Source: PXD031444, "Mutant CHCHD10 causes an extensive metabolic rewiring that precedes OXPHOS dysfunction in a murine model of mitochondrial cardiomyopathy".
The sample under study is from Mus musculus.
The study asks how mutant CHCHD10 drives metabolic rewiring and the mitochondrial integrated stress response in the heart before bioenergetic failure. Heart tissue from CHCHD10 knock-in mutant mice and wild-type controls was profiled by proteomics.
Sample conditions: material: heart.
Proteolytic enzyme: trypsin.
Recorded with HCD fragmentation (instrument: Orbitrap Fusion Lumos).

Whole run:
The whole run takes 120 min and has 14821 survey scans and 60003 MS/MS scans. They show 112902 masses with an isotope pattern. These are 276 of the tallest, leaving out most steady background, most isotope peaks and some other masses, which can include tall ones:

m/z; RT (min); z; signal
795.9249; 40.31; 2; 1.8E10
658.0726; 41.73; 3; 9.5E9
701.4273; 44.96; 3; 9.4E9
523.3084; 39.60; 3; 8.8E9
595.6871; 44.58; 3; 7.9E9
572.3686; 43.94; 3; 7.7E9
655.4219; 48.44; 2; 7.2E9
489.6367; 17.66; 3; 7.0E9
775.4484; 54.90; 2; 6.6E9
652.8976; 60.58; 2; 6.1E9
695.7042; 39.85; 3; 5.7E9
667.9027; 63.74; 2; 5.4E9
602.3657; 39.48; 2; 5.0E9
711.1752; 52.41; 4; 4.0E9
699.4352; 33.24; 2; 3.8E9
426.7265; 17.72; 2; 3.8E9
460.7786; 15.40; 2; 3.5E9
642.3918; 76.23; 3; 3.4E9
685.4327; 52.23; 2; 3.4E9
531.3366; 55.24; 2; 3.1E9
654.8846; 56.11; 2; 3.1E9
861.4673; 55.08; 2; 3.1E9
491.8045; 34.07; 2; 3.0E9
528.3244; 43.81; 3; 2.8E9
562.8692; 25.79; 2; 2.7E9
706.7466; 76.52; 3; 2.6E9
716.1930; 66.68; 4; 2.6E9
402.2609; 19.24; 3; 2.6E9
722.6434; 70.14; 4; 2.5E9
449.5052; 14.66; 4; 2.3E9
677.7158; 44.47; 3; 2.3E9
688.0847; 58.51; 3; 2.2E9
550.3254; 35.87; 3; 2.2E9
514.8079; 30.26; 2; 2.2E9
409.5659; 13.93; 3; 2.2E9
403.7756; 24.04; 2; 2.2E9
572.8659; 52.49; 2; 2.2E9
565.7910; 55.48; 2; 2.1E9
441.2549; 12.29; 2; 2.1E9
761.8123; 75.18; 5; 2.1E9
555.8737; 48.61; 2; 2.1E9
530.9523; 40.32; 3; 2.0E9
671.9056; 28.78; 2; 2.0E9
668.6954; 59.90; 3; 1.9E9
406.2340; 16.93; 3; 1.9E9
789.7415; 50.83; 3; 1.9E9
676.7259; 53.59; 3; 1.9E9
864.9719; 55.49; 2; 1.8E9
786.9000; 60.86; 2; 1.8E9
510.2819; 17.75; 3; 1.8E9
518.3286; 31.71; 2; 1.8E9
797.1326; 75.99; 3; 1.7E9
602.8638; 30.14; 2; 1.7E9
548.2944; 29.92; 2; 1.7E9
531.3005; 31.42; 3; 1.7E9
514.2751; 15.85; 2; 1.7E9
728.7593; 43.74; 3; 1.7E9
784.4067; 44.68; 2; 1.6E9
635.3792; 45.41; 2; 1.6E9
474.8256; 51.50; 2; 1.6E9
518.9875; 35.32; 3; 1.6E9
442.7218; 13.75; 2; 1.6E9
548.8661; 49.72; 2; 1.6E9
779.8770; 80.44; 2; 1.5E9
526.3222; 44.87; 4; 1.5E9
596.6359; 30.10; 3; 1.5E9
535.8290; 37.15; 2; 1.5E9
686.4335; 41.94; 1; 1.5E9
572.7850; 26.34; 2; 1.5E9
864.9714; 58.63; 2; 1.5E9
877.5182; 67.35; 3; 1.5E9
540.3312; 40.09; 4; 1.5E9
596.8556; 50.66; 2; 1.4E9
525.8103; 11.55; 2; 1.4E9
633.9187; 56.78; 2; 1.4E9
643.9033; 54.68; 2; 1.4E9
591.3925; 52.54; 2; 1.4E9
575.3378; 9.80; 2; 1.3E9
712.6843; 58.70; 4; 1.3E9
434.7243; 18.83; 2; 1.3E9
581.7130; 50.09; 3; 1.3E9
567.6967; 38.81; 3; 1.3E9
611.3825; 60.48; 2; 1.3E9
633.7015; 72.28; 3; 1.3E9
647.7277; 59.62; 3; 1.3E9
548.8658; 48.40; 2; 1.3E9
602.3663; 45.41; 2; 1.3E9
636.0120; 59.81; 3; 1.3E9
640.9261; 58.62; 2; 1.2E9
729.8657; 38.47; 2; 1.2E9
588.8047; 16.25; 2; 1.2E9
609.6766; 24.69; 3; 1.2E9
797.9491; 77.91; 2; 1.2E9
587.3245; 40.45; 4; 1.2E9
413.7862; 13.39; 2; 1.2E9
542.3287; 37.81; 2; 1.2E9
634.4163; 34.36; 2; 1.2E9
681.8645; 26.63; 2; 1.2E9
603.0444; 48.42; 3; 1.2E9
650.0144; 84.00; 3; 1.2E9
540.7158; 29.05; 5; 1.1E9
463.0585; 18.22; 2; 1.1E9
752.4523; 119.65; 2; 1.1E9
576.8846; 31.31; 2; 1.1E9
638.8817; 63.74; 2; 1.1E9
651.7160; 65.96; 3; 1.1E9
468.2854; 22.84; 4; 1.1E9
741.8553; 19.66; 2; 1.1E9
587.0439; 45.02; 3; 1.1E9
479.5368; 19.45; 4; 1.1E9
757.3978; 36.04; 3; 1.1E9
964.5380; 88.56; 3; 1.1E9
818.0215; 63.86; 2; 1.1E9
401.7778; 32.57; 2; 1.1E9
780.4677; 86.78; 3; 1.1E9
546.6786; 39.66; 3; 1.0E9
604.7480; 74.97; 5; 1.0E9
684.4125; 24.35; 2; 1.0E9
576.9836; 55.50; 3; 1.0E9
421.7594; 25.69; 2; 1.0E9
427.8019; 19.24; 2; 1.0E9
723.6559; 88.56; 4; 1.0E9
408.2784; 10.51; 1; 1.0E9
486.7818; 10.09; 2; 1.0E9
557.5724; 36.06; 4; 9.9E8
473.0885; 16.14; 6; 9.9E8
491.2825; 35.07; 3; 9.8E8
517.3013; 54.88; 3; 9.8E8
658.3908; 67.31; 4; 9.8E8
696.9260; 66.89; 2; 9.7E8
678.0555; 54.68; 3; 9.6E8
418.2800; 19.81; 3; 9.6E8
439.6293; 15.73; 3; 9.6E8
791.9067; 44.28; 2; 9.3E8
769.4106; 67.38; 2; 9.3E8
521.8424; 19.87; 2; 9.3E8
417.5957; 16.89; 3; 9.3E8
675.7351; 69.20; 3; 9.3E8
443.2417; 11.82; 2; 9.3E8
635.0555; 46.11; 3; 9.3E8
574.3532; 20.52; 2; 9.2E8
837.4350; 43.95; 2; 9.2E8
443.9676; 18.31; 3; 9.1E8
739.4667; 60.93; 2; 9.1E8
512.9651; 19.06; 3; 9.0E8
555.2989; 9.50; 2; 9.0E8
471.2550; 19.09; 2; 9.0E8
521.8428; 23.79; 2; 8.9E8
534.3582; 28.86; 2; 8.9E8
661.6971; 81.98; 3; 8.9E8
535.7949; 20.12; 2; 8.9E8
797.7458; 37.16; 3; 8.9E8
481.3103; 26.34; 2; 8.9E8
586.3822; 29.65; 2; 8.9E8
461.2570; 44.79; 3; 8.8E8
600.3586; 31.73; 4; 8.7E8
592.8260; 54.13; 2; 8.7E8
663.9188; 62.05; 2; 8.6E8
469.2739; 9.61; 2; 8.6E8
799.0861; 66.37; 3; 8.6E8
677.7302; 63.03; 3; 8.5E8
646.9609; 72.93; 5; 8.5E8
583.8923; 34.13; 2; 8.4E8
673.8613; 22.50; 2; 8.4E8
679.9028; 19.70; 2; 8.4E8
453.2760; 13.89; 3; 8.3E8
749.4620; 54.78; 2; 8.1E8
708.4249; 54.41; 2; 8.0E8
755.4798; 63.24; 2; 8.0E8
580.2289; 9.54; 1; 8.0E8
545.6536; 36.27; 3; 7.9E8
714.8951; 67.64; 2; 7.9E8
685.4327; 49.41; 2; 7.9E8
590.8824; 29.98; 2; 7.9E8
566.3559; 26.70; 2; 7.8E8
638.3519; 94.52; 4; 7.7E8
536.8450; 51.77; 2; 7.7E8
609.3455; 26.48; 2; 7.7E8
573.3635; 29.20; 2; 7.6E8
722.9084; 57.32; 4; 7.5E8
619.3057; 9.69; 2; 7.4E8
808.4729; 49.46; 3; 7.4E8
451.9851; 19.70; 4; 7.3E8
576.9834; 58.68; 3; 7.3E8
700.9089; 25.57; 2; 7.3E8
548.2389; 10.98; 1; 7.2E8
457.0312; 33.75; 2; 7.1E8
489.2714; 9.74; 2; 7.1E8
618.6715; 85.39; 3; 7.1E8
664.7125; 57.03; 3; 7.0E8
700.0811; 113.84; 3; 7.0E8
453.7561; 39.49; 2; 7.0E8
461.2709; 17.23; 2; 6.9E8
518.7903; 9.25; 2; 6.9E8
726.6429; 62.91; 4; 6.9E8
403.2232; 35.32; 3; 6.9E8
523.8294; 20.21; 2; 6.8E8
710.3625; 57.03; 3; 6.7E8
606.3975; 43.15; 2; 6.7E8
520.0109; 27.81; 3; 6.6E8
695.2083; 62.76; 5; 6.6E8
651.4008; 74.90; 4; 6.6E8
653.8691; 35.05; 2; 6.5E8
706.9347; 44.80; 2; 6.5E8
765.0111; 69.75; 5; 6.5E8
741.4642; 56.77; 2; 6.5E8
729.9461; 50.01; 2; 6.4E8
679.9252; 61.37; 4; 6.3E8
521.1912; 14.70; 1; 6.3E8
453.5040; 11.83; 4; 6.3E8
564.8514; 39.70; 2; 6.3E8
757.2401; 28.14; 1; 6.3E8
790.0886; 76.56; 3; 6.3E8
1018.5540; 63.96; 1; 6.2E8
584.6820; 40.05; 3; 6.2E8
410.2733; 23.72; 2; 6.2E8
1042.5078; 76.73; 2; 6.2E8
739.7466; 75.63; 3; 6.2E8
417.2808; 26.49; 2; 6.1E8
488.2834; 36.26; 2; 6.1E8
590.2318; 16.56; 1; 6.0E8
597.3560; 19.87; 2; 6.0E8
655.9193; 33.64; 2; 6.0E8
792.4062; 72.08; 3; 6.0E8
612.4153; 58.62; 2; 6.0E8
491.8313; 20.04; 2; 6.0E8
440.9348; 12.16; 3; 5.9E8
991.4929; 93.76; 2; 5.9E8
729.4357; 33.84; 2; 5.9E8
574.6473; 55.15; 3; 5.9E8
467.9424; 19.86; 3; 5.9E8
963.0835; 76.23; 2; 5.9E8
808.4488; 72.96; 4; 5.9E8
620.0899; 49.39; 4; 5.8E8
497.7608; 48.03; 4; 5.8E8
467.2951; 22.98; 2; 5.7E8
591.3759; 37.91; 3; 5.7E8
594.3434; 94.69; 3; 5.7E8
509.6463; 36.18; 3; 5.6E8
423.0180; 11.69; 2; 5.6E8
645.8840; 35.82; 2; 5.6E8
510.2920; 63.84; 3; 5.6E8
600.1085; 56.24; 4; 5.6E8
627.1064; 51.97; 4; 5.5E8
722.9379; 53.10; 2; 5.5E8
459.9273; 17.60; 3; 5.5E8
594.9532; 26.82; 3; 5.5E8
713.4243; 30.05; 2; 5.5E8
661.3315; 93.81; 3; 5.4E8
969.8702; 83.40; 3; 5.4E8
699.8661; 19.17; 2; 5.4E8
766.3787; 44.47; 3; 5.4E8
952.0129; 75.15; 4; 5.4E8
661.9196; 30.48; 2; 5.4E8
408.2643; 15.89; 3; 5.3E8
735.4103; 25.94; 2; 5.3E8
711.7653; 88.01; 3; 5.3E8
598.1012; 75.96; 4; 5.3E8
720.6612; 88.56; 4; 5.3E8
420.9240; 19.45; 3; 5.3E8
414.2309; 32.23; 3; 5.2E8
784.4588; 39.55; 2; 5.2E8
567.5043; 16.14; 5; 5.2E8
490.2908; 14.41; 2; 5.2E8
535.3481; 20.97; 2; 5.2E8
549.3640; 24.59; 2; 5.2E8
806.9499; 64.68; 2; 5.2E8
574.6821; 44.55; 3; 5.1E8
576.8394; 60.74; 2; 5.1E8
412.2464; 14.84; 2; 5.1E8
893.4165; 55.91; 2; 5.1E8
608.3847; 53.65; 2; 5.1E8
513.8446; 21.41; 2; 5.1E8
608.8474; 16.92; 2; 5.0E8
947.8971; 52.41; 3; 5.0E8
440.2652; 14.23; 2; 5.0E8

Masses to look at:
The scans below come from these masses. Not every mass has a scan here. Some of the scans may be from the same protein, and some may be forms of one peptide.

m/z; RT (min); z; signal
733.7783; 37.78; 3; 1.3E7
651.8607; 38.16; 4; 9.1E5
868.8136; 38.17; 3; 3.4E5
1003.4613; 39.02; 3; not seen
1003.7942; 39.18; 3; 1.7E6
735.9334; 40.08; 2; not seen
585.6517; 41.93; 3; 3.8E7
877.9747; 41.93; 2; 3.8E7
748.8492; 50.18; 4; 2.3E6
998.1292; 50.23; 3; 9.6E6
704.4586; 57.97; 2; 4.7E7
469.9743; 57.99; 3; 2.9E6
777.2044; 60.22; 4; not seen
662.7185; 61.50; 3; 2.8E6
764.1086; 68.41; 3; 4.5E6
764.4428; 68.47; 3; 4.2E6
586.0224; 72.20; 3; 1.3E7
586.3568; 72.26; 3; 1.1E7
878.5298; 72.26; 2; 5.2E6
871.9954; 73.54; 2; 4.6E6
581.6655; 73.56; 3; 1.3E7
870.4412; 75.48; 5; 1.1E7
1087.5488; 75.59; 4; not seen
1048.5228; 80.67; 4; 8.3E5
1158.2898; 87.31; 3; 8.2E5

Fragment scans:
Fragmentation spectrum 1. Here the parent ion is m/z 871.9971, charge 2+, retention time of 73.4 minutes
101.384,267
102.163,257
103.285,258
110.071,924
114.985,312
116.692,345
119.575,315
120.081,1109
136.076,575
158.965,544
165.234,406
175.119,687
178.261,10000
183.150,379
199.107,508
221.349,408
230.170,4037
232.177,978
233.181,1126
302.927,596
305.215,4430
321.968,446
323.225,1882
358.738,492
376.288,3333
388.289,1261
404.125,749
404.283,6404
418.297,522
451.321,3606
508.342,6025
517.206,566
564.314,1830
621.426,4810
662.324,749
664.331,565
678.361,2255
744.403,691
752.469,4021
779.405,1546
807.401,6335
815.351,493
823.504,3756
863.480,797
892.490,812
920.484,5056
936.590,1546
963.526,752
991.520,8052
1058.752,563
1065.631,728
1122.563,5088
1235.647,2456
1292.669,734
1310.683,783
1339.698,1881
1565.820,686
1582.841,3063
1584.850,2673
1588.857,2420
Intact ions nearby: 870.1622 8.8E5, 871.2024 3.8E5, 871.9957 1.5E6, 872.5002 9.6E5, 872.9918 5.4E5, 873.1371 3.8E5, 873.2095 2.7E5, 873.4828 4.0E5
Labelled peaks:
ion	m/z
y1	451.321
y2	508.342
y3	621.426
y4	752.469
y5	823.504
y6	936.590
y7	1065.631
y9	1339.698
b1	404.283
b2	564.314
b3	678.361
b4	807.401
b5	920.484
b6	991.520
b7	1122.563
b8	1235.647
b9	1292.669
a1	376.288
a4	779.405
a5	892.490
a6	963.526
p-17^2+	863.480
internal C[+57.0215]NE	404.125
internal C[+57.0215]NEL	517.206
cleaved tag	305.215
Interpretation: [+304.2071]-VC[+57.0215]NELAMLGK[+304.2071], near certain, 99%
Source protein: Vitamin D-binding protein (Gc, P21614)

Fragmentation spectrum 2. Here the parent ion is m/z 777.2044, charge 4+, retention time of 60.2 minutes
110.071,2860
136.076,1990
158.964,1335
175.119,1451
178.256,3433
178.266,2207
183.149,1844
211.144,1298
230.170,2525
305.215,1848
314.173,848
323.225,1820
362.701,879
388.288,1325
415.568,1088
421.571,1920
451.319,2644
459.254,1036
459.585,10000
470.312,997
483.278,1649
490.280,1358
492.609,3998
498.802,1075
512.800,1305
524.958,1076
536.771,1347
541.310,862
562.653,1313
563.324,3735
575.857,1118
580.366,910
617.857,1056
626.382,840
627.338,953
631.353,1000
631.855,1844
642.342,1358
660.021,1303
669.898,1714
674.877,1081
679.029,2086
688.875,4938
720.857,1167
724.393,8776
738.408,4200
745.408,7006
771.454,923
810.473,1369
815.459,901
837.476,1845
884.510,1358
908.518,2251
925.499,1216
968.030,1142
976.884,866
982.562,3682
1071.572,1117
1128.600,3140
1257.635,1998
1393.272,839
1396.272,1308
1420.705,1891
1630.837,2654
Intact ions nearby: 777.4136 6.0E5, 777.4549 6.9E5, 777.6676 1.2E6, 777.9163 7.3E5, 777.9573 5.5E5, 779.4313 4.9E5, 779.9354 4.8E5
Labelled peaks:
ion	m/z
y1	451.319
y2	580.366
y4	810.473
y5	925.499
y10^2+	884.510
b3^2+	470.312
b5^2+	575.857
b6^2+	626.382
b7^2+	669.898
cleaved tag	305.215
Interpretation: [+304.2071]-TK[+304.2071]TPNTSPAELK[+304.2071]DMVEK[+304.2071], very likely, 90%
Source protein: Vitamin D-binding protein (Gc, P21614)

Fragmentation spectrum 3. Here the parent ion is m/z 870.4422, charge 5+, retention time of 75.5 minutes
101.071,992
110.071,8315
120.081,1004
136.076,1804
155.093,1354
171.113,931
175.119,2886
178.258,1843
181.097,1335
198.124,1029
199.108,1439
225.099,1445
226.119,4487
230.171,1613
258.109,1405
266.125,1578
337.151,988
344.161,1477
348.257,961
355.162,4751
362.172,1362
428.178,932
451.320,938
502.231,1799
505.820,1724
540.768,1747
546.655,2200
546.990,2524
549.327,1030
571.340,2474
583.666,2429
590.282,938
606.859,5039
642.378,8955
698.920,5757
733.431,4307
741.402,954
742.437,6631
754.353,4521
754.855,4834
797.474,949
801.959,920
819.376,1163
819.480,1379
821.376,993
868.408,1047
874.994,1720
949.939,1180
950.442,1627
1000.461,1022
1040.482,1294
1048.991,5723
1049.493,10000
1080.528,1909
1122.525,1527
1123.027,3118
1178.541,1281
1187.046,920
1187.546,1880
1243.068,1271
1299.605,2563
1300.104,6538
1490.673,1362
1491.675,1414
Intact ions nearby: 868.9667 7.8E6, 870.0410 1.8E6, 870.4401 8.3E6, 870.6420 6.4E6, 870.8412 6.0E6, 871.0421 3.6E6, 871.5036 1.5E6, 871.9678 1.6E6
Labelled peaks:
ion	m/z
y1	175.119
y4	549.327
y8	1080.528
y8^2+	540.768
y12^2+	754.353
y14^2+	868.408
y15^2+	949.939
y16^2+	1000.461
y17^2+	1048.991
y18^2+	1122.525
y19^2+	1187.046
y21^2+	1299.605
b3^2+	505.820
b4^2+	571.340
b5^2+	606.859
b6^2+	642.378
b7^2+	698.920
b8^2+	742.437
b10^2+	874.994
b10^3+	583.666
y6-17	821.376
y12-17	1490.673
y17-17^2+	1040.482
b8-18^2+	733.431
b9-18^2+	801.959
internal PT-28	171.113
internal PT-18	181.097
internal QP-28	198.124
internal PT	199.108
internal SH	225.099
internal QP	226.119
internal QE	258.109
internal HQ	266.125
internal PQE-18	337.151
internal PTY-18	344.161
internal PQE	355.162
internal PTY	362.172
internal PTND	428.178
internal PQEF	502.231
internal PTYVE	590.282
immonium Q	101.071
immonium H	110.071
immonium F	120.081
immonium Y	136.076
y12^2+ 13C	754.855
y15^2+ 13C	950.442
y17^2+ 13C	1049.493
y18^2+ 13C	1123.027
y19^2+ 13C	1187.546
y21^2+ 13C	1300.104
y12-17 13C	1491.675
Interpretation: [+304.2071]-K[+304.2071]LC[+57.0215]MAALSHQPQEFPTYVEPTNDEIC[+57.0215]EAFRR isolated at M+2, near certain, 98%
Source protein: Vitamin D-binding protein (Gc, P21614)

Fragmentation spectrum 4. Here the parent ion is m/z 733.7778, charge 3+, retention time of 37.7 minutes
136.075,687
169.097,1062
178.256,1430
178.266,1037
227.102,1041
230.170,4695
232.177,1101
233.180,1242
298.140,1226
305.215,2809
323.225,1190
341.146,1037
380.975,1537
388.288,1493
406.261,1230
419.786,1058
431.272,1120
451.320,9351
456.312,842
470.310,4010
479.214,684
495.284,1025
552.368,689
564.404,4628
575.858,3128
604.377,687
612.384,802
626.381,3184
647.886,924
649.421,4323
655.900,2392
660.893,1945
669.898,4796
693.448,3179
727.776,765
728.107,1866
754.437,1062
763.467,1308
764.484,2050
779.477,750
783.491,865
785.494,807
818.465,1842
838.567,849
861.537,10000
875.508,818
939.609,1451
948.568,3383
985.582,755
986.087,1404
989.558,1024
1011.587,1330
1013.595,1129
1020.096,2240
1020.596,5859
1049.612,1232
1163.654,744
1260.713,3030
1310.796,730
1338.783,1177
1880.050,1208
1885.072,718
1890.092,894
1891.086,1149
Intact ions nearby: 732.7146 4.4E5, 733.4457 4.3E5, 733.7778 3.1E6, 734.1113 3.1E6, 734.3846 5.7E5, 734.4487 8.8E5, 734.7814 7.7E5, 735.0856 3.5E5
Against scan 2, the neutral mass is about 906.48 Da lighter. Recurring here: scan 2's b3^2+, b5^2+, b6^2+, b7^2+ and y1. Moved by the same mass, divided by the ion's charge: that scan's y10^2+ to 431.272 (y5^2+ here).
Labelled peaks:
ion	m/z
y1	451.320
y2	564.404
y3	693.448
y4	764.484
y5	861.537
y5^2+	431.272
y6	948.568
y7	1049.612
y8	1163.654
y9	1260.713
b1	406.261
b2	838.567
b2^2+	419.786
b3	939.609
b3^2+	470.310
b5^2+	575.858
b6^2+	626.381
b7	1338.783
b7^2+	669.898
b10^2+	818.465
b7-18^2+	660.893
a7	1310.796
p-18^3+	727.776
p-17^3+	728.107
internal PA	169.097
internal PAE	298.140
cleaved tag	305.215
Interpretation: [+304.2071]-TK[+304.2071]TPNTSPAELK[+304.2071], near certain, 99%
Source protein: Vitamin D-binding protein (Gc, P21614)

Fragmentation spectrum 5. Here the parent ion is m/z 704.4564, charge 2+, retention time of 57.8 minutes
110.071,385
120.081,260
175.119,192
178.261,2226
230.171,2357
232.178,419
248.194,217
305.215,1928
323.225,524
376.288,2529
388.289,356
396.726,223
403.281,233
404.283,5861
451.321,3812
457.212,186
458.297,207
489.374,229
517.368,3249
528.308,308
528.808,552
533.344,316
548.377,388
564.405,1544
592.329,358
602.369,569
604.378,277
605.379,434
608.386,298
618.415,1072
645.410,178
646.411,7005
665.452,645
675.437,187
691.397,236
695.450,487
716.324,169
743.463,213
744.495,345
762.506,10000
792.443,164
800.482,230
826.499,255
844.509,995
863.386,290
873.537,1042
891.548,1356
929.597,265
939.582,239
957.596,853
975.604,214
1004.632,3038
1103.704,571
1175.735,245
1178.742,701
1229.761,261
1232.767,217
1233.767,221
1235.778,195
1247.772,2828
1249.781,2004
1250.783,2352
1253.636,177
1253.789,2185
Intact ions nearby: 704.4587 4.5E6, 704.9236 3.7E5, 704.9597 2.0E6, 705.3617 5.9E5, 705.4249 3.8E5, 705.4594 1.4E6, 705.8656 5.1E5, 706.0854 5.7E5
Labelled peaks:
ion	m/z
y1	451.321
y2	564.405
y3	665.452
y4	762.506
y5	891.548
y6	1004.632
b1	404.283
b2	517.368
b3	646.411
b4	743.463
b5	844.509
b6	957.596
y4-18	744.495
y5-18	873.537
b5-18	826.499
b6-18	939.582
a1	376.288
a2	489.374
a3	618.415
a6	929.597
p-18^2+	695.450
cleaved tag	305.215
Interpretation: [+304.2071]-VLEPTLK[+304.2071], near certain, 99%
Source protein: Vitamin D-binding protein (Gc, P21614)

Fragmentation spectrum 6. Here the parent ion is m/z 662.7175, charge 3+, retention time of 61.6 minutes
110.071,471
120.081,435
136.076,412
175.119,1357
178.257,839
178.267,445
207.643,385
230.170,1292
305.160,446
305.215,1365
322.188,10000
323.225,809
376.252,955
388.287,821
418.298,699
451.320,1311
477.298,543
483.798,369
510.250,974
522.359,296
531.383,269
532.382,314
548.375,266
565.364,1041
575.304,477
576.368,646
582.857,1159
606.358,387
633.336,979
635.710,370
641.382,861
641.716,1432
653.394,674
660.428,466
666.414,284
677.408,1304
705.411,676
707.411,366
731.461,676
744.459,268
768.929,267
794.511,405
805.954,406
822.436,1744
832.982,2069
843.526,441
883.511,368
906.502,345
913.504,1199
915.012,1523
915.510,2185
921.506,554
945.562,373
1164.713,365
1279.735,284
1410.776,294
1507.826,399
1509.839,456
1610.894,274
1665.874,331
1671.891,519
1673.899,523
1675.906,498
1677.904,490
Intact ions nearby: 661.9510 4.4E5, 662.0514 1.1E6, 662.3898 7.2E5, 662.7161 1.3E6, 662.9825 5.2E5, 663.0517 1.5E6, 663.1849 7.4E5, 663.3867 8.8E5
Labelled peaks:
ion	m/z
y1	175.119
y2	322.188
y5	633.336
y7	1164.713
y7^2+	582.857
y8	1279.735
y9	1410.776
y10	1509.839
y11	1610.894
y11^2+	805.954
b1	376.252
b2	477.298
b3	576.368
b4	707.411
b5	822.436
b6	921.506
b7^2+	677.408
b10^2+	832.982
y2-17	305.160
a3	548.375
internal VK[+304.2071]	532.382
internal DVK[+304.2071]P	744.459
immonium F	120.081
cleaved tag	305.215
Interpretation: [+304.2071]-ATVMDVK[+304.2071]PVDFR, near certain, 99%
Source protein: Replication protein A 70 kDa DNA-binding subunit (Rpa1, Q8VEE4)
Another precursor seems to contribute: [+304.2071]-LIEAVDNM[+15.9949]LTNK[+304.2071] (3+, m/z 662.39): y1 451.320, b2 531.383, y2 565.364, b3 660.428, y3 666.414, b4 731.461, b6 945.562

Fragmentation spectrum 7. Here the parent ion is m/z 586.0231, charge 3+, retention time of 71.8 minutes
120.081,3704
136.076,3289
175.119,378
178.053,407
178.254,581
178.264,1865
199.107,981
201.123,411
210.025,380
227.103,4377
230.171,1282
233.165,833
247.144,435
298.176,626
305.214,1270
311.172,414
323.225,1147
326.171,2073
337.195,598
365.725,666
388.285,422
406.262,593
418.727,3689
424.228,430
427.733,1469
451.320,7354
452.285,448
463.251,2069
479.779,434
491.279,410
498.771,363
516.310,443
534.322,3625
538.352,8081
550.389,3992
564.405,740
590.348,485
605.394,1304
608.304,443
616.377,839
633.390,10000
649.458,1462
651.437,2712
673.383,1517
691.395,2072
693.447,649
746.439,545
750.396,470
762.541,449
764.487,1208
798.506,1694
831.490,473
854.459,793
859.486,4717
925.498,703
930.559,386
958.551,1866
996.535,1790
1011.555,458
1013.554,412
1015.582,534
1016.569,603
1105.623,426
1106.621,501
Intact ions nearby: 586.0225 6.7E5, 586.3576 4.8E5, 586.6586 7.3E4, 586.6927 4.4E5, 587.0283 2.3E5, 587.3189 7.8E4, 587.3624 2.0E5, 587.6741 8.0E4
Labelled peaks:
ion	m/z
y1	451.320
y2	538.352
y3	651.437
y4	798.506
b1	406.262
b2	534.322
b3	633.390
b5	859.486
b6	958.551
b7	1105.623
b2-18	516.310
a3	605.394
a5	831.490
a6	930.559
internal PE-28	199.107
internal LS	201.123
internal PE	227.103
internal VF	247.144
internal VPE	326.171
immonium F	120.081
cleaved tag	305.214
b7 13C	1106.621
Interpretation: [+304.2071]-TQVPEVFLSK[+304.2071], near certain, 99%
Source protein: Vitamin D-binding protein (Gc, P21614)

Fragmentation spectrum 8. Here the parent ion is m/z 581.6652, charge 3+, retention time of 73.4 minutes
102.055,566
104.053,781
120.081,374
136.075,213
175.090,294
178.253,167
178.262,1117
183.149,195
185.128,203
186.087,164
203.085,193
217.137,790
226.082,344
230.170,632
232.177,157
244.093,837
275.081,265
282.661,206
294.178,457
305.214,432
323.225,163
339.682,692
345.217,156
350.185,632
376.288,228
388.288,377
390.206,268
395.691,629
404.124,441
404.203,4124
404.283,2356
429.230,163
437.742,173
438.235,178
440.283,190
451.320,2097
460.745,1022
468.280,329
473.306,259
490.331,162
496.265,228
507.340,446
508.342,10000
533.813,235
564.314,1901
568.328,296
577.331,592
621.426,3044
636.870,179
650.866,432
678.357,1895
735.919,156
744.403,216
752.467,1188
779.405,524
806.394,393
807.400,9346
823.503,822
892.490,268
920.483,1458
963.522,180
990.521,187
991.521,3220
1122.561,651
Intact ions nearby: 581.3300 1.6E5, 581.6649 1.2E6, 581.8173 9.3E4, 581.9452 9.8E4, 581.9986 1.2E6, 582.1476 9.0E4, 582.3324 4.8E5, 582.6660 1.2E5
The same neutral mass as scan 1, in a different charge state and at about the same time. Shared peaks include scan 1's b5, b6, b7, y1, y2, y3, y4 and y5.
Labelled peaks:
ion	m/z
y1	451.320
y2	508.342
y3	621.426
y4	752.467
y5	823.503
b1	404.283
b2	564.314
b3	678.357
b4	807.400
b5	920.483
b6	991.521
b7	1122.561
y2-18	490.331
a1	376.288
a4	779.405
a5	892.490
a6	963.522
internal AM-28	175.090
internal LA	185.128
internal AM	203.085
internal NE-18	226.082
internal NE	244.093
internal C[+57.0215]N	275.081
internal C[+57.0215]NE	404.124
immonium E	102.055
immonium M	104.053
cleaved tag	305.214
Interpretation: [+304.2071]-VC[+57.0215]NELAMLGK[+304.2071], near certain, 99%
Source protein: Vitamin D-binding protein (Gc, P21614)

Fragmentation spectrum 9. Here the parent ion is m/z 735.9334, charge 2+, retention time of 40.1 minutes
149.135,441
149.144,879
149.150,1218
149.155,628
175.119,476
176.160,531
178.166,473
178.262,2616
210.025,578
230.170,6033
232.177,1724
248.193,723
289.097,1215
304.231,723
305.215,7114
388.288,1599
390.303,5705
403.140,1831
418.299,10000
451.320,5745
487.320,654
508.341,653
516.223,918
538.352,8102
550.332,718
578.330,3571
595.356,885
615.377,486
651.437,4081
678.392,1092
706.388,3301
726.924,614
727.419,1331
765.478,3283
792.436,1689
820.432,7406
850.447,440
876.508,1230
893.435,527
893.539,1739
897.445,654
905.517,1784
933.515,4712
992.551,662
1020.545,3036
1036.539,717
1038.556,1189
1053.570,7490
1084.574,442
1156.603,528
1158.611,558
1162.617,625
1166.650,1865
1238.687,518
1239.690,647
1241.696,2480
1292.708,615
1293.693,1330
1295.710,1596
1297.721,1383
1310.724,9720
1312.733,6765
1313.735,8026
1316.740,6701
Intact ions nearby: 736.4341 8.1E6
Labelled peaks:
ion	m/z
y1	451.320
y2	538.352
y3	651.437
y4	765.478
y5	893.539
y6	1053.570
b1	418.299
b2	578.330
b3	706.388
b4	820.432
b5	933.515
b6	1020.545
y5-17	876.508
y6-17	1036.539
a1	390.303
a2	550.332
a3	678.392
a4	792.436
a5	905.517
a6	992.551
p-18^2+	726.924
p-17^2+	727.419
internal C[+57.0215]Q	289.097
internal C[+57.0215]QN	403.140
internal C[+57.0215]QNL	516.223
cleaved tag	305.215
Interpretation: [+304.2071]-IC[+57.0215]QNLSK[+304.2071], near certain, 99%
Source protein: Vitamin D-binding protein (Gc, P21614)

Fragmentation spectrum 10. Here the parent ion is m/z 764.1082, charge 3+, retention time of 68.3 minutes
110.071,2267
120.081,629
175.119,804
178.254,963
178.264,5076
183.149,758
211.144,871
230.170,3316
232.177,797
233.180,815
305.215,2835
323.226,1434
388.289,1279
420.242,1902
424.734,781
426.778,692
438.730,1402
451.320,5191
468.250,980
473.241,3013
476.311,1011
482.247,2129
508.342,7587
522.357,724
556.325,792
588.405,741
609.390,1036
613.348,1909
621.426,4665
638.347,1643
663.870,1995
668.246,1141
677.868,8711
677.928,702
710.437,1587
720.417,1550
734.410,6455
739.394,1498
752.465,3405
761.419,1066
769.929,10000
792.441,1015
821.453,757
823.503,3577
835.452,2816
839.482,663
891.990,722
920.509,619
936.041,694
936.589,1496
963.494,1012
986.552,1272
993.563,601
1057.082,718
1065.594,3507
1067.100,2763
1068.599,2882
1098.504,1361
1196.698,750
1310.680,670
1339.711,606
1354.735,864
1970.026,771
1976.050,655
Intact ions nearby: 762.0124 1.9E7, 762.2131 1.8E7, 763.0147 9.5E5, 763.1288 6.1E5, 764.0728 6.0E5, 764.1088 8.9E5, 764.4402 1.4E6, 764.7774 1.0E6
Compared with scan 1, the neutral mass is about 547.32 Da heavier. Shared peaks include that scan's y1, y2, y3, y4, y5, y6 and y9. Moved by the same mass: scan 1's b4 to 1354.735 (b6 here).
Labelled peaks:
ion	m/z
y1	451.320
y2	508.342
y3	621.426
y4	752.465
y5	823.503
y6	936.589
y9	1339.711
y11^2+	936.041
b1	420.242
b2^2+	426.778
b3^2+	476.311
b4^2+	556.325
b5^2+	613.348
b6	1354.735
b6^2+	677.868
b7^2+	734.410
b8^2+	769.929
b9^2+	835.452
b10^2+	891.990
b11^2+	920.509
b8-17^2+	761.419
cleaved tag	305.215
Interpretation: [+304.2071]-DK[+304.2071]VC[+57.0215]NELAMLGK[+304.2071], near certain, 99%
Source protein: Vitamin D-binding protein (Gc, P21614)

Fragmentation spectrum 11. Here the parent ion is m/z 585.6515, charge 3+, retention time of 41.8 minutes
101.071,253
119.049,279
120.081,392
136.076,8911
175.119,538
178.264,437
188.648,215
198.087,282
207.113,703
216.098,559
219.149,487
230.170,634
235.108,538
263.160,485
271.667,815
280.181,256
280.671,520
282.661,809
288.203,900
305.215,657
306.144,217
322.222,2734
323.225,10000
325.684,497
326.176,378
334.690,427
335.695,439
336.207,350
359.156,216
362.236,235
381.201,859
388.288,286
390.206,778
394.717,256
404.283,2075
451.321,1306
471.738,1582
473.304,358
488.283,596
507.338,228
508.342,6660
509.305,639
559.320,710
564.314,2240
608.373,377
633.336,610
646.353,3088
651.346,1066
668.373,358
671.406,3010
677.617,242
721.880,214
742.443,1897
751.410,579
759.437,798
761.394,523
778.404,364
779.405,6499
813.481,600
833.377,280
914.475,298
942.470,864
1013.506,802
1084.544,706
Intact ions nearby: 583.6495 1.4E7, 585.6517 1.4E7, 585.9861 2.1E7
Labelled peaks:
ion	m/z
y1	451.321
y2	508.342
y3	671.406
y3^2+	336.207
y4	742.443
y5	813.481
b1	404.283
b2	564.314
b3	651.346
b4	779.405
b5	942.470
b6	1013.506
b7	1084.544
b3-18	633.336
b4-18	761.394
a4	751.410
a5	914.475
internal SQ-18	198.087
internal YA-28	207.113
internal SQ	216.098
internal YA	235.108
internal YAA	306.144
immonium Q	101.071
immonium Y	136.076
cleaved tag	305.215
Interpretation: [+304.2071]-VC[+57.0215]SQYAAYGK[+304.2071], near certain, 99%
Source protein: Vitamin D-binding protein (Gc, P21614)

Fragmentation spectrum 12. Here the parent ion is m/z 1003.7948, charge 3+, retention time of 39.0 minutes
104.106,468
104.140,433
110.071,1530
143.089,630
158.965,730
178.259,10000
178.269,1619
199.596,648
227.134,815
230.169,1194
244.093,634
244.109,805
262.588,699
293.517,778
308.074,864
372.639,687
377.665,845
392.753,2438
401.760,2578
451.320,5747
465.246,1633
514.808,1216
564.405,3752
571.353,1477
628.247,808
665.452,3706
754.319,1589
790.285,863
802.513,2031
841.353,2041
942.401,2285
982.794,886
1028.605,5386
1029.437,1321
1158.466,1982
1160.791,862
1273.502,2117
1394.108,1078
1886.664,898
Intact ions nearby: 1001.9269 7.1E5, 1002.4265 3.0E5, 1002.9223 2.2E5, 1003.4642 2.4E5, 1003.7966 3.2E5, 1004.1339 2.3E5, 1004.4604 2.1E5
Labelled peaks:
ion	m/z
y1	451.320
y2	564.405
y3	665.452
y4	802.513
y4^2+	401.760
y6	1028.605
y6^2+	514.808
y7^2+	571.353
b1	465.246
b3	754.319
b4	841.353
b5	942.401
b6	1029.437
b7	1158.466
b8	1273.502
y4-18^2+	392.753
internal C[+57.0215]M[+15.9949]	308.074
immonium H	110.071
Interpretation: [+304.2071]-C[+57.0215]C[+57.0215]ESTSEDC[+57.0215]M[+15.9949]ASELPEHTIK[+304.2071] isolated at M+1, near certain, 99%
Source protein: Vitamin D-binding protein (Gc, P21614)

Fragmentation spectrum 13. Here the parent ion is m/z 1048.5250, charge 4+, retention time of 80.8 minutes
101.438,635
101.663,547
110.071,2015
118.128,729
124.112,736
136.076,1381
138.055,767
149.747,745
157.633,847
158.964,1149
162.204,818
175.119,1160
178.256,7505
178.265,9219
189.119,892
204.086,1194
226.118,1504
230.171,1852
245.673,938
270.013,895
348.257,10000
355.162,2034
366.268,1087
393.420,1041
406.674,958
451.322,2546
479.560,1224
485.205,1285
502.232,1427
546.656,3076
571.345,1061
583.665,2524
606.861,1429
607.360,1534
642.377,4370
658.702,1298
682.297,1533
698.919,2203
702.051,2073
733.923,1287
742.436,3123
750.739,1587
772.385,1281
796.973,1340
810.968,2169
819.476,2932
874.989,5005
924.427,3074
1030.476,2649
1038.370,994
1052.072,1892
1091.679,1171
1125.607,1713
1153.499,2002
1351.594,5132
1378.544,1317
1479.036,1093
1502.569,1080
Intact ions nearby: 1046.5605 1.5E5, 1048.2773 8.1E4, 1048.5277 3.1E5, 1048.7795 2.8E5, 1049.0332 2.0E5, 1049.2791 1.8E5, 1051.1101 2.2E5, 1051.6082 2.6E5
Labelled peaks:
ion	m/z
y1	175.119
y5	682.297
y7	924.427
y9	1153.499
y11	1351.594
b4^2+	571.345
b5^2+	606.861
b6^2+	642.377
b7^2+	698.919
b8^2+	742.436
b9^2+	810.968
b10^2+	874.989
b10^3+	583.665
b12^3+	658.702
b13^2+	1052.072
b14^2+	1125.607
b14^3+	750.739
b8-17^2+	733.923
internal PQE	355.162
internal PQEF	502.232
immonium H	110.071
immonium Y	136.076
b5^2+ 13C	607.360
Interpretation: [+304.2071]-K[+304.2071]LC[+57.0215]MAALSHQPQEFPTYVEPTNDEIC[+57.0215]EAFR isolated at M+1, near certain, 99%
Source protein: Vitamin D-binding protein (Gc, P21614)

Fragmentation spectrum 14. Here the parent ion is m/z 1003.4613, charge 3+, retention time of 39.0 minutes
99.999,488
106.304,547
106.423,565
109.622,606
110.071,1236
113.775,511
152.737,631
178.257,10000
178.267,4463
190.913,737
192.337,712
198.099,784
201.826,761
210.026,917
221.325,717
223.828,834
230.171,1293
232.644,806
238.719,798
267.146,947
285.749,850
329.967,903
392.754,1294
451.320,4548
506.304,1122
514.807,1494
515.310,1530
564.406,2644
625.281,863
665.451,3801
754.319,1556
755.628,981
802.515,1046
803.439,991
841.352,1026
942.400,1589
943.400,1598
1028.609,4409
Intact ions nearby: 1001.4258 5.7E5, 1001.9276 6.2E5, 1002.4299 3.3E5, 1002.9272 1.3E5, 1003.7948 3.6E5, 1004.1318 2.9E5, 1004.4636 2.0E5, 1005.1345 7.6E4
Labelled peaks:
ion	m/z
y1	451.320
y2	564.406
y3	665.451
y4	802.515
y6	1028.609
y6^2+	514.807
b2	625.281
b3	754.319
b4	841.352
b5	942.400
y4-18^2+	392.754
immonium H	110.071
y6^2+ 13C	515.310
b5 13C	943.400
Interpretation: [+304.2071]-C[+57.0215]C[+57.0215]ESTSEDC[+57.0215]M[+15.9949]ASELPEHTIK[+304.2071], very likely, 90%
Source protein: Vitamin D-binding protein (Gc, P21614)

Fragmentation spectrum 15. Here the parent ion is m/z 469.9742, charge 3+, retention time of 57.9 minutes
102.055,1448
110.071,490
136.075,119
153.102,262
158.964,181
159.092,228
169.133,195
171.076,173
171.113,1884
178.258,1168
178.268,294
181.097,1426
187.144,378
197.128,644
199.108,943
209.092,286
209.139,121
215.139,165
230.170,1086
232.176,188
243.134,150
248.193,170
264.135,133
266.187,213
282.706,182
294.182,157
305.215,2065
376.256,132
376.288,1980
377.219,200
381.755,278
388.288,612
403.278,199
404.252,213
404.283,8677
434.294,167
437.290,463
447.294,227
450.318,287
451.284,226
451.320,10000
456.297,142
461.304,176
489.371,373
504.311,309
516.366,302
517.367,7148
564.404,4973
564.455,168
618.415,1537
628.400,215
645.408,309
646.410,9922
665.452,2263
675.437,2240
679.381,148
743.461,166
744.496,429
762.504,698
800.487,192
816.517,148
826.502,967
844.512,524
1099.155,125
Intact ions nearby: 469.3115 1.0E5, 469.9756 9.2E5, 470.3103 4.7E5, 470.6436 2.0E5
The same neutral mass as scan 5, in a different charge state and at about the same time. The peaks in common include scan 5's b2, b3, b4, b5, y1, y2, y3 and y4.
Labelled peaks:
ion	m/z
y1	451.320
y2	564.404
y2^2+	282.706
y3	665.452
y4	762.504
y4^2+	381.755
b1	404.283
b2	517.367
b3	646.410
b4	743.461
b5	844.512
y1-17	434.294
y4-18	744.496
b3-18	628.400
b5-18	826.502
a1	376.288
a2	489.371
a3	618.415
a5	816.517
internal PT-28	171.113
internal PT-18	181.097
internal TL-28	187.144
internal TL-18	197.128
internal PT	199.108
internal TL	215.139
internal LE	243.134
immonium E	102.055
cleaved tag	305.215
Interpretation: [+304.2071]-VLEPTLK[+304.2071], near certain, 99%
Source protein: Vitamin D-binding protein (Gc, P21614)

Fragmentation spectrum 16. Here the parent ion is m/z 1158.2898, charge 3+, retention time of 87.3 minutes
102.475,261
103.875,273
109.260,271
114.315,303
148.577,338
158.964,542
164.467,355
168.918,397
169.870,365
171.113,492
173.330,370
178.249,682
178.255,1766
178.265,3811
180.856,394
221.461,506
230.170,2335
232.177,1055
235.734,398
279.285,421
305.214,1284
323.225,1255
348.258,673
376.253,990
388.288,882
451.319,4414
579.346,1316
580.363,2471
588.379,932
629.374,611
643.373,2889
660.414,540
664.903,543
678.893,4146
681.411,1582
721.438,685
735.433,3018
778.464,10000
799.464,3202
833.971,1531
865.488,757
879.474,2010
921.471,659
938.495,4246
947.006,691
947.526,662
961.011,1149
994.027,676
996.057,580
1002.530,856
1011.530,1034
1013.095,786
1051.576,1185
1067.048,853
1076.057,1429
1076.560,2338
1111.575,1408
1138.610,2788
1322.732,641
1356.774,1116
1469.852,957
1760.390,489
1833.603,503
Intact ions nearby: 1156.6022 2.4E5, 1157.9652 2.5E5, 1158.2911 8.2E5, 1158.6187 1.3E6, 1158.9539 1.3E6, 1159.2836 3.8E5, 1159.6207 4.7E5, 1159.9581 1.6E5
Labelled peaks:
ion	m/z
y1	451.319
y2	580.363
y3	681.411
y4	778.464
y5	938.495
y6	1051.576
y7	1138.610
y9	1322.732
b1	376.253
b5^2+	579.346
b6^2+	643.373
b7	1356.774
b7^2+	678.893
b8	1469.852
b8^2+	735.433
b9^2+	799.464
b10^2+	879.474
b11^2+	961.011
b12^2+	1011.530
b13^2+	1076.057
b14^2+	1111.575
y5-17	921.471
b12-18^2+	1002.530
b13-18^2+	1067.048
a1	348.258
cleaved tag	305.214
b13^2+ 13C	1076.560
Interpretation: [+304.2071]-AGK[+304.2071]YEQAIQC[+57.0215]YTEAISLC[+57.0215]PTEK[+304.2071], very likely, 90%
Source protein: Mitochondrial import receptor subunit TOM70 (Tomm70, Q9CZW5)

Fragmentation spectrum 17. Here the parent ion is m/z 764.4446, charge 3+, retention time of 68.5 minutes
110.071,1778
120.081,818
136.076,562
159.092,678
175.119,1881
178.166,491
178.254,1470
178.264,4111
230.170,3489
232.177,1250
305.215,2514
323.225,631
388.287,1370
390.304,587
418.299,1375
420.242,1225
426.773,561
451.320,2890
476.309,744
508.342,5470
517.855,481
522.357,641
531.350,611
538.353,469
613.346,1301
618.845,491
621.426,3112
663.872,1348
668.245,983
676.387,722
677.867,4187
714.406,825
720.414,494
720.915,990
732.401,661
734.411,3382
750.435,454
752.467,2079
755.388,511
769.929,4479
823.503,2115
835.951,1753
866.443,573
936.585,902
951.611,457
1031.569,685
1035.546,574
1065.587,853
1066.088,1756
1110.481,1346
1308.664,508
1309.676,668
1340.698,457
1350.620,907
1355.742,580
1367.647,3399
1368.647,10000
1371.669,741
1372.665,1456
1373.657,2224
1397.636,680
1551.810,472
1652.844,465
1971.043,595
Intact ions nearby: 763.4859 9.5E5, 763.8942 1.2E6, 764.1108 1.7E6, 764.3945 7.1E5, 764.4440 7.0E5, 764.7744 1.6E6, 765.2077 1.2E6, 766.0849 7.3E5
Labelled peaks:
ion	m/z
y1	451.320
y2	508.342
y3	621.426
y4	752.467
y5	823.503
y6	936.585
b1	420.242
b2^2+	426.773
b3	951.611
b3^2+	476.309
b5^2+	613.346
b6^2+	677.867
b7^2+	734.411
b8^2+	769.929
cleaved tag	305.215
Interpretation: [+304.2071]-DK[+304.2071]VC[+57.0215]NELAMLGK[+304.2071] isolated at M+1, near certain, 99%
Source protein: Vitamin D-binding protein (Gc, P21614)

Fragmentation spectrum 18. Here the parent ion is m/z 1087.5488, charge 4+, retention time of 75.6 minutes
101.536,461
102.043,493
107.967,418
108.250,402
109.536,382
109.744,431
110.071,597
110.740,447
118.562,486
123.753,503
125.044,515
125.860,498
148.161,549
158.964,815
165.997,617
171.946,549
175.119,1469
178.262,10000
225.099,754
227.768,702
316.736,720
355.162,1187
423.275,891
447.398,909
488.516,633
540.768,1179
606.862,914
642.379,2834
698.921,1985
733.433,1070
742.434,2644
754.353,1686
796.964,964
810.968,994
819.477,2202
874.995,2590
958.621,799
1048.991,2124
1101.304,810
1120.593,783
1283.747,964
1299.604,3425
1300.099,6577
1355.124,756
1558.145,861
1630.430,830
Labelled peaks:
ion	m/z
y1	175.119
y8^2+	540.768
y12^2+	754.353
y17^2+	1048.991
y21^2+	1299.604
b5^2+	606.862
b6	1283.747
b6^2+	642.379
b7^2+	698.921
b8^2+	742.434
b9^2+	810.968
b10^2+	874.995
y22-17^2+	1355.124
b8-18^2+	733.433
internal SH	225.099
internal PQE	355.162
immonium H	110.071
y21^2+ 13C	1300.099
Interpretation: [+304.2071]-K[+304.2071]LC[+57.0215]MAALSHQPQEFPTYVEPTNDEIC[+57.0215]EAFRR isolated at M+1, very likely, 90%
Source protein: Vitamin D-binding protein (Gc, P21614)

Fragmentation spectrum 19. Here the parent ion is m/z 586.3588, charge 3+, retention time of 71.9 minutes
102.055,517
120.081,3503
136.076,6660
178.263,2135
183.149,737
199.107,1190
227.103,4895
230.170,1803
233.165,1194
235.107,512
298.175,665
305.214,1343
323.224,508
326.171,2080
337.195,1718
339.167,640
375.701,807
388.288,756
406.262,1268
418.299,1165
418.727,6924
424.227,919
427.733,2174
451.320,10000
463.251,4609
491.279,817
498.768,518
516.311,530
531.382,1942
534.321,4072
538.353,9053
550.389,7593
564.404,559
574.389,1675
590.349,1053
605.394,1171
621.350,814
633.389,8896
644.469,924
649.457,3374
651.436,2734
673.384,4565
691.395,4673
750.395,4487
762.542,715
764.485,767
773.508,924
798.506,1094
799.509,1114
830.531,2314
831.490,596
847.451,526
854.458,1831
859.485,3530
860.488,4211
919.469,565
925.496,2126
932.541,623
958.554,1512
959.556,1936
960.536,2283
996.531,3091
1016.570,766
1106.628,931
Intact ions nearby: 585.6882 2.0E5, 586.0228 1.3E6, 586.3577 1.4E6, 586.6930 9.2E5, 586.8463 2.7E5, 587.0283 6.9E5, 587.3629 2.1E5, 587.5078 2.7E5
Labelled peaks:
ion	m/z
y1	451.320
y2	538.353
y3	651.436
y4	798.506
b1	406.262
b2	534.321
b3	633.389
b5	859.485
b6	958.554
b2-18	516.311
a3	605.394
a5	831.490
internal VPE	326.171
immonium E	102.055
immonium F	120.081
cleaved tag	305.214
y4 13C	799.509
b5 13C	860.488
b6 13C	959.556
Interpretation: [+304.2071]-TQVPEVFLSK[+304.2071] isolated at M+1, near certain, 99%
Source protein: Vitamin D-binding protein (Gc, P21614)

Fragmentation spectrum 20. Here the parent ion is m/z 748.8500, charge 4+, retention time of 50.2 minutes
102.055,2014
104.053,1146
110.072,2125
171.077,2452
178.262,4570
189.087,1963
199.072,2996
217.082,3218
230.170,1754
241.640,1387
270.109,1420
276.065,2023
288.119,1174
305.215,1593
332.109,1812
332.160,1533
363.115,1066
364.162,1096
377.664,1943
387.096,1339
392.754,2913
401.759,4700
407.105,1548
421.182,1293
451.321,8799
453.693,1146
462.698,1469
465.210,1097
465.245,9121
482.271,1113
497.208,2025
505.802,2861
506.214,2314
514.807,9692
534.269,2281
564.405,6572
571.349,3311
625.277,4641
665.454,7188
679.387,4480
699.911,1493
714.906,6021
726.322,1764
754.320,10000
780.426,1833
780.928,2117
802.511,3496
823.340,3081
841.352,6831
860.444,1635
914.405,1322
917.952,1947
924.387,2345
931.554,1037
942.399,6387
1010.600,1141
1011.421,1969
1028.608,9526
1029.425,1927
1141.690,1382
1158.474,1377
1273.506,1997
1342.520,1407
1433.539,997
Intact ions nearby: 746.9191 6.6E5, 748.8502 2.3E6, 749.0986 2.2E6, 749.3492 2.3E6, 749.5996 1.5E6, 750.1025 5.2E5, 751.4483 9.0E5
Against scan 14, the neutral mass is about 15.99 Da lighter. The peaks in common include that scan's b4, b5, y1, y2, y3, y4, y6 and y6^2+.
Labelled peaks:
ion	m/z
y1	451.321
y2	564.405
y3	665.454
y4	802.511
y4^2+	401.759
y5	931.554
y6	1028.608
y6^2+	514.807
y7	1141.690
y7^2+	571.349
y9^2+	679.387
y10^2+	714.906
y11^2+	780.426
y12^2+	860.444
y13^2+	917.952
b1	465.245
b2	625.277
b3	754.320
b4	841.352
b5	942.399
b6	1029.425
b7	1158.474
b8	1273.506
b9	1433.539
y4-18^2+	392.754
y6-18	1010.600
y6-18^2+	505.802
b4-18	823.340
b5-18	924.387
b6-18	1011.421
a3	726.322
a5	914.405
internal ST-18	171.077
internal ST	189.087
internal ES-18	199.072
internal ES	217.082
internal ASE-18	270.109
internal DC[+57.0215]	276.065
internal ASE	288.119
internal SED	332.109
internal C[+57.0215]MA	363.115
internal PEH	364.162
internal DC[+57.0215]M	407.105
internal PEHT	465.210
immonium E	102.055
immonium M	104.053
immonium H	110.072
cleaved tag	305.215
y11^2+ 13C	780.928
Interpretation: [+304.2071]-C[+57.0215]C[+57.0215]ESTSEDC[+57.0215]MASELPEHTIK[+304.2071], near certain, 99%
Source protein: Vitamin D-binding protein (Gc, P21614)

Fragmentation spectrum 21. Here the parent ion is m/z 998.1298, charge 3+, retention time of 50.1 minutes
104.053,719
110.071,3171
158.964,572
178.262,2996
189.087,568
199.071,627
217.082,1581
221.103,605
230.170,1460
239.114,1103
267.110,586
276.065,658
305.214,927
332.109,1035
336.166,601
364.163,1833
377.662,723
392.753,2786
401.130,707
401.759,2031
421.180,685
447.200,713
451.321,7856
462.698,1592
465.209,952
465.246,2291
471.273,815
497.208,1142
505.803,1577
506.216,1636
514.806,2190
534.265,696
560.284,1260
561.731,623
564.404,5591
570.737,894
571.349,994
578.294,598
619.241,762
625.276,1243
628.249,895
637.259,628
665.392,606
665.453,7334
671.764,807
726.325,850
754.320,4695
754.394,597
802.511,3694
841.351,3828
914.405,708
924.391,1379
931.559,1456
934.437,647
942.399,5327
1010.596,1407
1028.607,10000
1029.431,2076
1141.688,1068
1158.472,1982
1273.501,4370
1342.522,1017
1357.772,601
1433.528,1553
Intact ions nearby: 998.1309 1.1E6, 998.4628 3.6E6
The same neutral mass as scan 20, at another charge and at about the same time. Recurring here: scan 20's y3, y4, y4^2+, y5, y6, y6^2+, y7 and y7^2+.
Labelled peaks:
ion	m/z
y1	451.321
y2	564.404
y3	665.453
y4	802.511
y4^2+	401.759
y5	931.559
y6	1028.607
y6^2+	514.806
y7	1141.688
y7^2+	571.349
y9	1357.772
b1	465.246
b2	625.276
b3	754.320
b4	841.351
b5	942.399
b6	1029.431
b7	1158.472
b8	1273.501
b9	1433.528
y4-18^2+	392.753
y6-18	1010.596
y6-18^2+	505.803
b5-18	924.391
a3	726.325
a5	914.405
internal ST	189.087
internal ES-18	199.071
internal ES	217.082
internal HT-18	221.103
internal HT	239.114
internal EH	267.110
internal DC[+57.0215]	276.065
internal SED	332.109
internal PEH	364.163
internal PEHT	465.209
internal PEHTI	578.294
immonium M	104.053
immonium H	110.071
cleaved tag	305.214
Interpretation: [+304.2071]-C[+57.0215]C[+57.0215]ESTSEDC[+57.0215]MASELPEHTIK[+304.2071], near certain, 99%
Source protein: Vitamin D-binding protein (Gc, P21614)

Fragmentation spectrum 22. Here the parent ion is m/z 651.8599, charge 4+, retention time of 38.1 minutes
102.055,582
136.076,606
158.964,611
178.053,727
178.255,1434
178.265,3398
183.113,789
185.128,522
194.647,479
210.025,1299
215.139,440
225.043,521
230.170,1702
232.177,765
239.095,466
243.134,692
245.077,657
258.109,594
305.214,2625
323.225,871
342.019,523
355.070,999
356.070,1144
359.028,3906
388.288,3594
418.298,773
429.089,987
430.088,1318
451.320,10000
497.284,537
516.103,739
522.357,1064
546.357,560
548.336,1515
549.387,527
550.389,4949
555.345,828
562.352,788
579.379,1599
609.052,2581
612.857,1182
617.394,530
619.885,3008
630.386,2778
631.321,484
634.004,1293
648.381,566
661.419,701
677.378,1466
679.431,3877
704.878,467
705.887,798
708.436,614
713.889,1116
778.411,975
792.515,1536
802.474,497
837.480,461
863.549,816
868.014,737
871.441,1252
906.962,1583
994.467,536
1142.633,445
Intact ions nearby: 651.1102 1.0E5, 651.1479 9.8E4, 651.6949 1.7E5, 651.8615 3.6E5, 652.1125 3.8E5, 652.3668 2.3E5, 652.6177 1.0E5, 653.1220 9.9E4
Labelled peaks:
ion	m/z
y1	451.320
y2	550.389
y3	679.431
y4	792.515
y5	863.549
b6	994.467
b7^2+	713.889
b8^2+	778.411
b10^2+	871.441
b11^2+	906.962
y3-18	661.419
b7-18^2+	704.878
internal GEA	258.109
internal EDK[+304.2071]	677.378
immonium E	102.055
cleaved tag	305.214
Interpretation: SDEDK[+304.2071]DK[+304.2071]EGEALEVK[+304.2071], near certain, 99%
Source protein: Mitochondrial import receptor subunit TOM70 (Tomm70, Q9CZW5)

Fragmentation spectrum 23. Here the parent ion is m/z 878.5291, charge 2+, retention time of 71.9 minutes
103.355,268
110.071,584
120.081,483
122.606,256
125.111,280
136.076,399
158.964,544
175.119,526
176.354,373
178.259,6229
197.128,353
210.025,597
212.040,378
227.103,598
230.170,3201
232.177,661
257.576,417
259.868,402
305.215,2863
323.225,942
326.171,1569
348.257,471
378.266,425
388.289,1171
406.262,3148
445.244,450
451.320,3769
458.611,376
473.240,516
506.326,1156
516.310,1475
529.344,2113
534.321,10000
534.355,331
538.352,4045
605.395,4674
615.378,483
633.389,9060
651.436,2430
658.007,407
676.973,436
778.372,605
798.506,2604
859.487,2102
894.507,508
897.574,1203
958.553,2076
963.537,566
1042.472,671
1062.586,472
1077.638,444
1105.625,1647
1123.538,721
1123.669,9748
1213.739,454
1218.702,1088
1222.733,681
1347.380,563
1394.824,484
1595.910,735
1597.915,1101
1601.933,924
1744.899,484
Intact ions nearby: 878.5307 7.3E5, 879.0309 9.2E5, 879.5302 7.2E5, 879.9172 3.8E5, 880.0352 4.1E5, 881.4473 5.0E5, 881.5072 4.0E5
Same neutral mass as scan 7, at another charge and at about the same time. Recurring here: that scan's b3, b5, b6, b7, y1, y2, y3 and y4.
Labelled peaks:
ion	m/z
y1	451.320
y2	538.352
y3	651.436
y4	798.506
y5	897.574
y7	1123.669
y8	1222.733
b1	406.262
b2	534.321
b3	633.389
b5	859.487
b6	958.553
b7	1105.625
b8	1218.702
b2-18	516.310
b3-18	615.378
a1	378.266
a2	506.326
a3	605.395
internal VP	197.128
internal PE	227.103
internal VPE	326.171
internal PEVF	473.240
immonium F	120.081
cleaved tag	305.215
Interpretation: [+304.2071]-TQVPEVFLSK[+304.2071], near certain, 99%
Source protein: Vitamin D-binding protein (Gc, P21614)

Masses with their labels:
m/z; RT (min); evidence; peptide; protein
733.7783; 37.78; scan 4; [+304.2071]-TK[+304.2071]TPNTSPAELK[+304.2071]; Gc
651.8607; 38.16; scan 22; SDEDK[+304.2071]DK[+304.2071]EGEALEVK[+304.2071]; Tomm70
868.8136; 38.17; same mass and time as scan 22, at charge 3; SDEDK[+304.2071]DK[+304.2071]EGEALEVK[+304.2071]; Tomm70
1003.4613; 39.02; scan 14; [+304.2071]-C[+57.0215]C[+57.0215]ESTSEDC[+57.0215]M[+15.9949]ASELPEHTIK[+304.2071]; Gc
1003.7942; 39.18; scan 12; [+304.2071]-C[+57.0215]C[+57.0215]ESTSEDC[+57.0215]M[+15.9949]ASELPEHTIK[+304.2071] isolated at M+1; Gc
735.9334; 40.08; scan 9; [+304.2071]-IC[+57.0215]QNLSK[+304.2071]; Gc
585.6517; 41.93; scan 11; [+304.2071]-VC[+57.0215]SQYAAYGK[+304.2071]; Gc
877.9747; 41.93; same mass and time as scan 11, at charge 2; [+304.2071]-VC[+57.0215]SQYAAYGK[+304.2071]; Gc
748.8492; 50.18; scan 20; [+304.2071]-C[+57.0215]C[+57.0215]ESTSEDC[+57.0215]MASELPEHTIK[+304.2071]; Gc
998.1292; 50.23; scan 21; [+304.2071]-C[+57.0215]C[+57.0215]ESTSEDC[+57.0215]MASELPEHTIK[+304.2071]; Gc
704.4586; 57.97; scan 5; [+304.2071]-VLEPTLK[+304.2071]; Gc
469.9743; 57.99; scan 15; [+304.2071]-VLEPTLK[+304.2071]; Gc
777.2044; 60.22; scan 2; [+304.2071]-TK[+304.2071]TPNTSPAELK[+304.2071]DMVEK[+304.2071]; Gc
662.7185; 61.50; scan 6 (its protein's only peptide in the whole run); [+304.2071]-ATVMDVK[+304.2071]PVDFR; Rpa1 (rests on one peptide)
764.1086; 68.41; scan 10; [+304.2071]-DK[+304.2071]VC[+57.0215]NELAMLGK[+304.2071]; Gc
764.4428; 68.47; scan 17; [+304.2071]-DK[+304.2071]VC[+57.0215]NELAMLGK[+304.2071] isolated at M+1; Gc
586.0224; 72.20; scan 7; [+304.2071]-TQVPEVFLSK[+304.2071]; Gc
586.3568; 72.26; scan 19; [+304.2071]-TQVPEVFLSK[+304.2071] isolated at M+1; Gc
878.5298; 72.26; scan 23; [+304.2071]-TQVPEVFLSK[+304.2071]; Gc
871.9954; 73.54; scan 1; [+304.2071]-VC[+57.0215]NELAMLGK[+304.2071]; Gc
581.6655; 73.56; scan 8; [+304.2071]-VC[+57.0215]NELAMLGK[+304.2071]; Gc
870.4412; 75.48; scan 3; [+304.2071]-K[+304.2071]LC[+57.0215]MAALSHQPQEFPTYVEPTNDEIC[+57.0215]EAFRR isolated at M+2; Gc
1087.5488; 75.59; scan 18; [+304.2071]-K[+304.2071]LC[+57.0215]MAALSHQPQEFPTYVEPTNDEIC[+57.0215]EAFRR isolated at M+1; Gc
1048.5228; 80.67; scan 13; [+304.2071]-K[+304.2071]LC[+57.0215]MAALSHQPQEFPTYVEPTNDEIC[+57.0215]EAFR isolated at M+1; Gc
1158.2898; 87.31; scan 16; [+304.2071]-AGK[+304.2071]YEQAIQC[+57.0215]YTEAISLC[+57.0215]PTEK[+304.2071]; Tomm70

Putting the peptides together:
- Scans 1, 2, 3, 4, 5, 7, 8, 9, 10, 11, 12, 13, 14, 15, 17, 18, 19, 20, 21 and 23: 11 peptides of Vitamin D-binding protein (Gc, P21614). These scans cover residues 26-37, 120-150, 219-228, 265-291, 354-370 and 428-444 of its 476 residues.
- Scans 16 and 22: 2 peptides of Mitochondrial import receptor subunit TOM70 (Tomm70, Q9CZW5). These scans cover residues 130-151 and 282-296 of its 611 residues.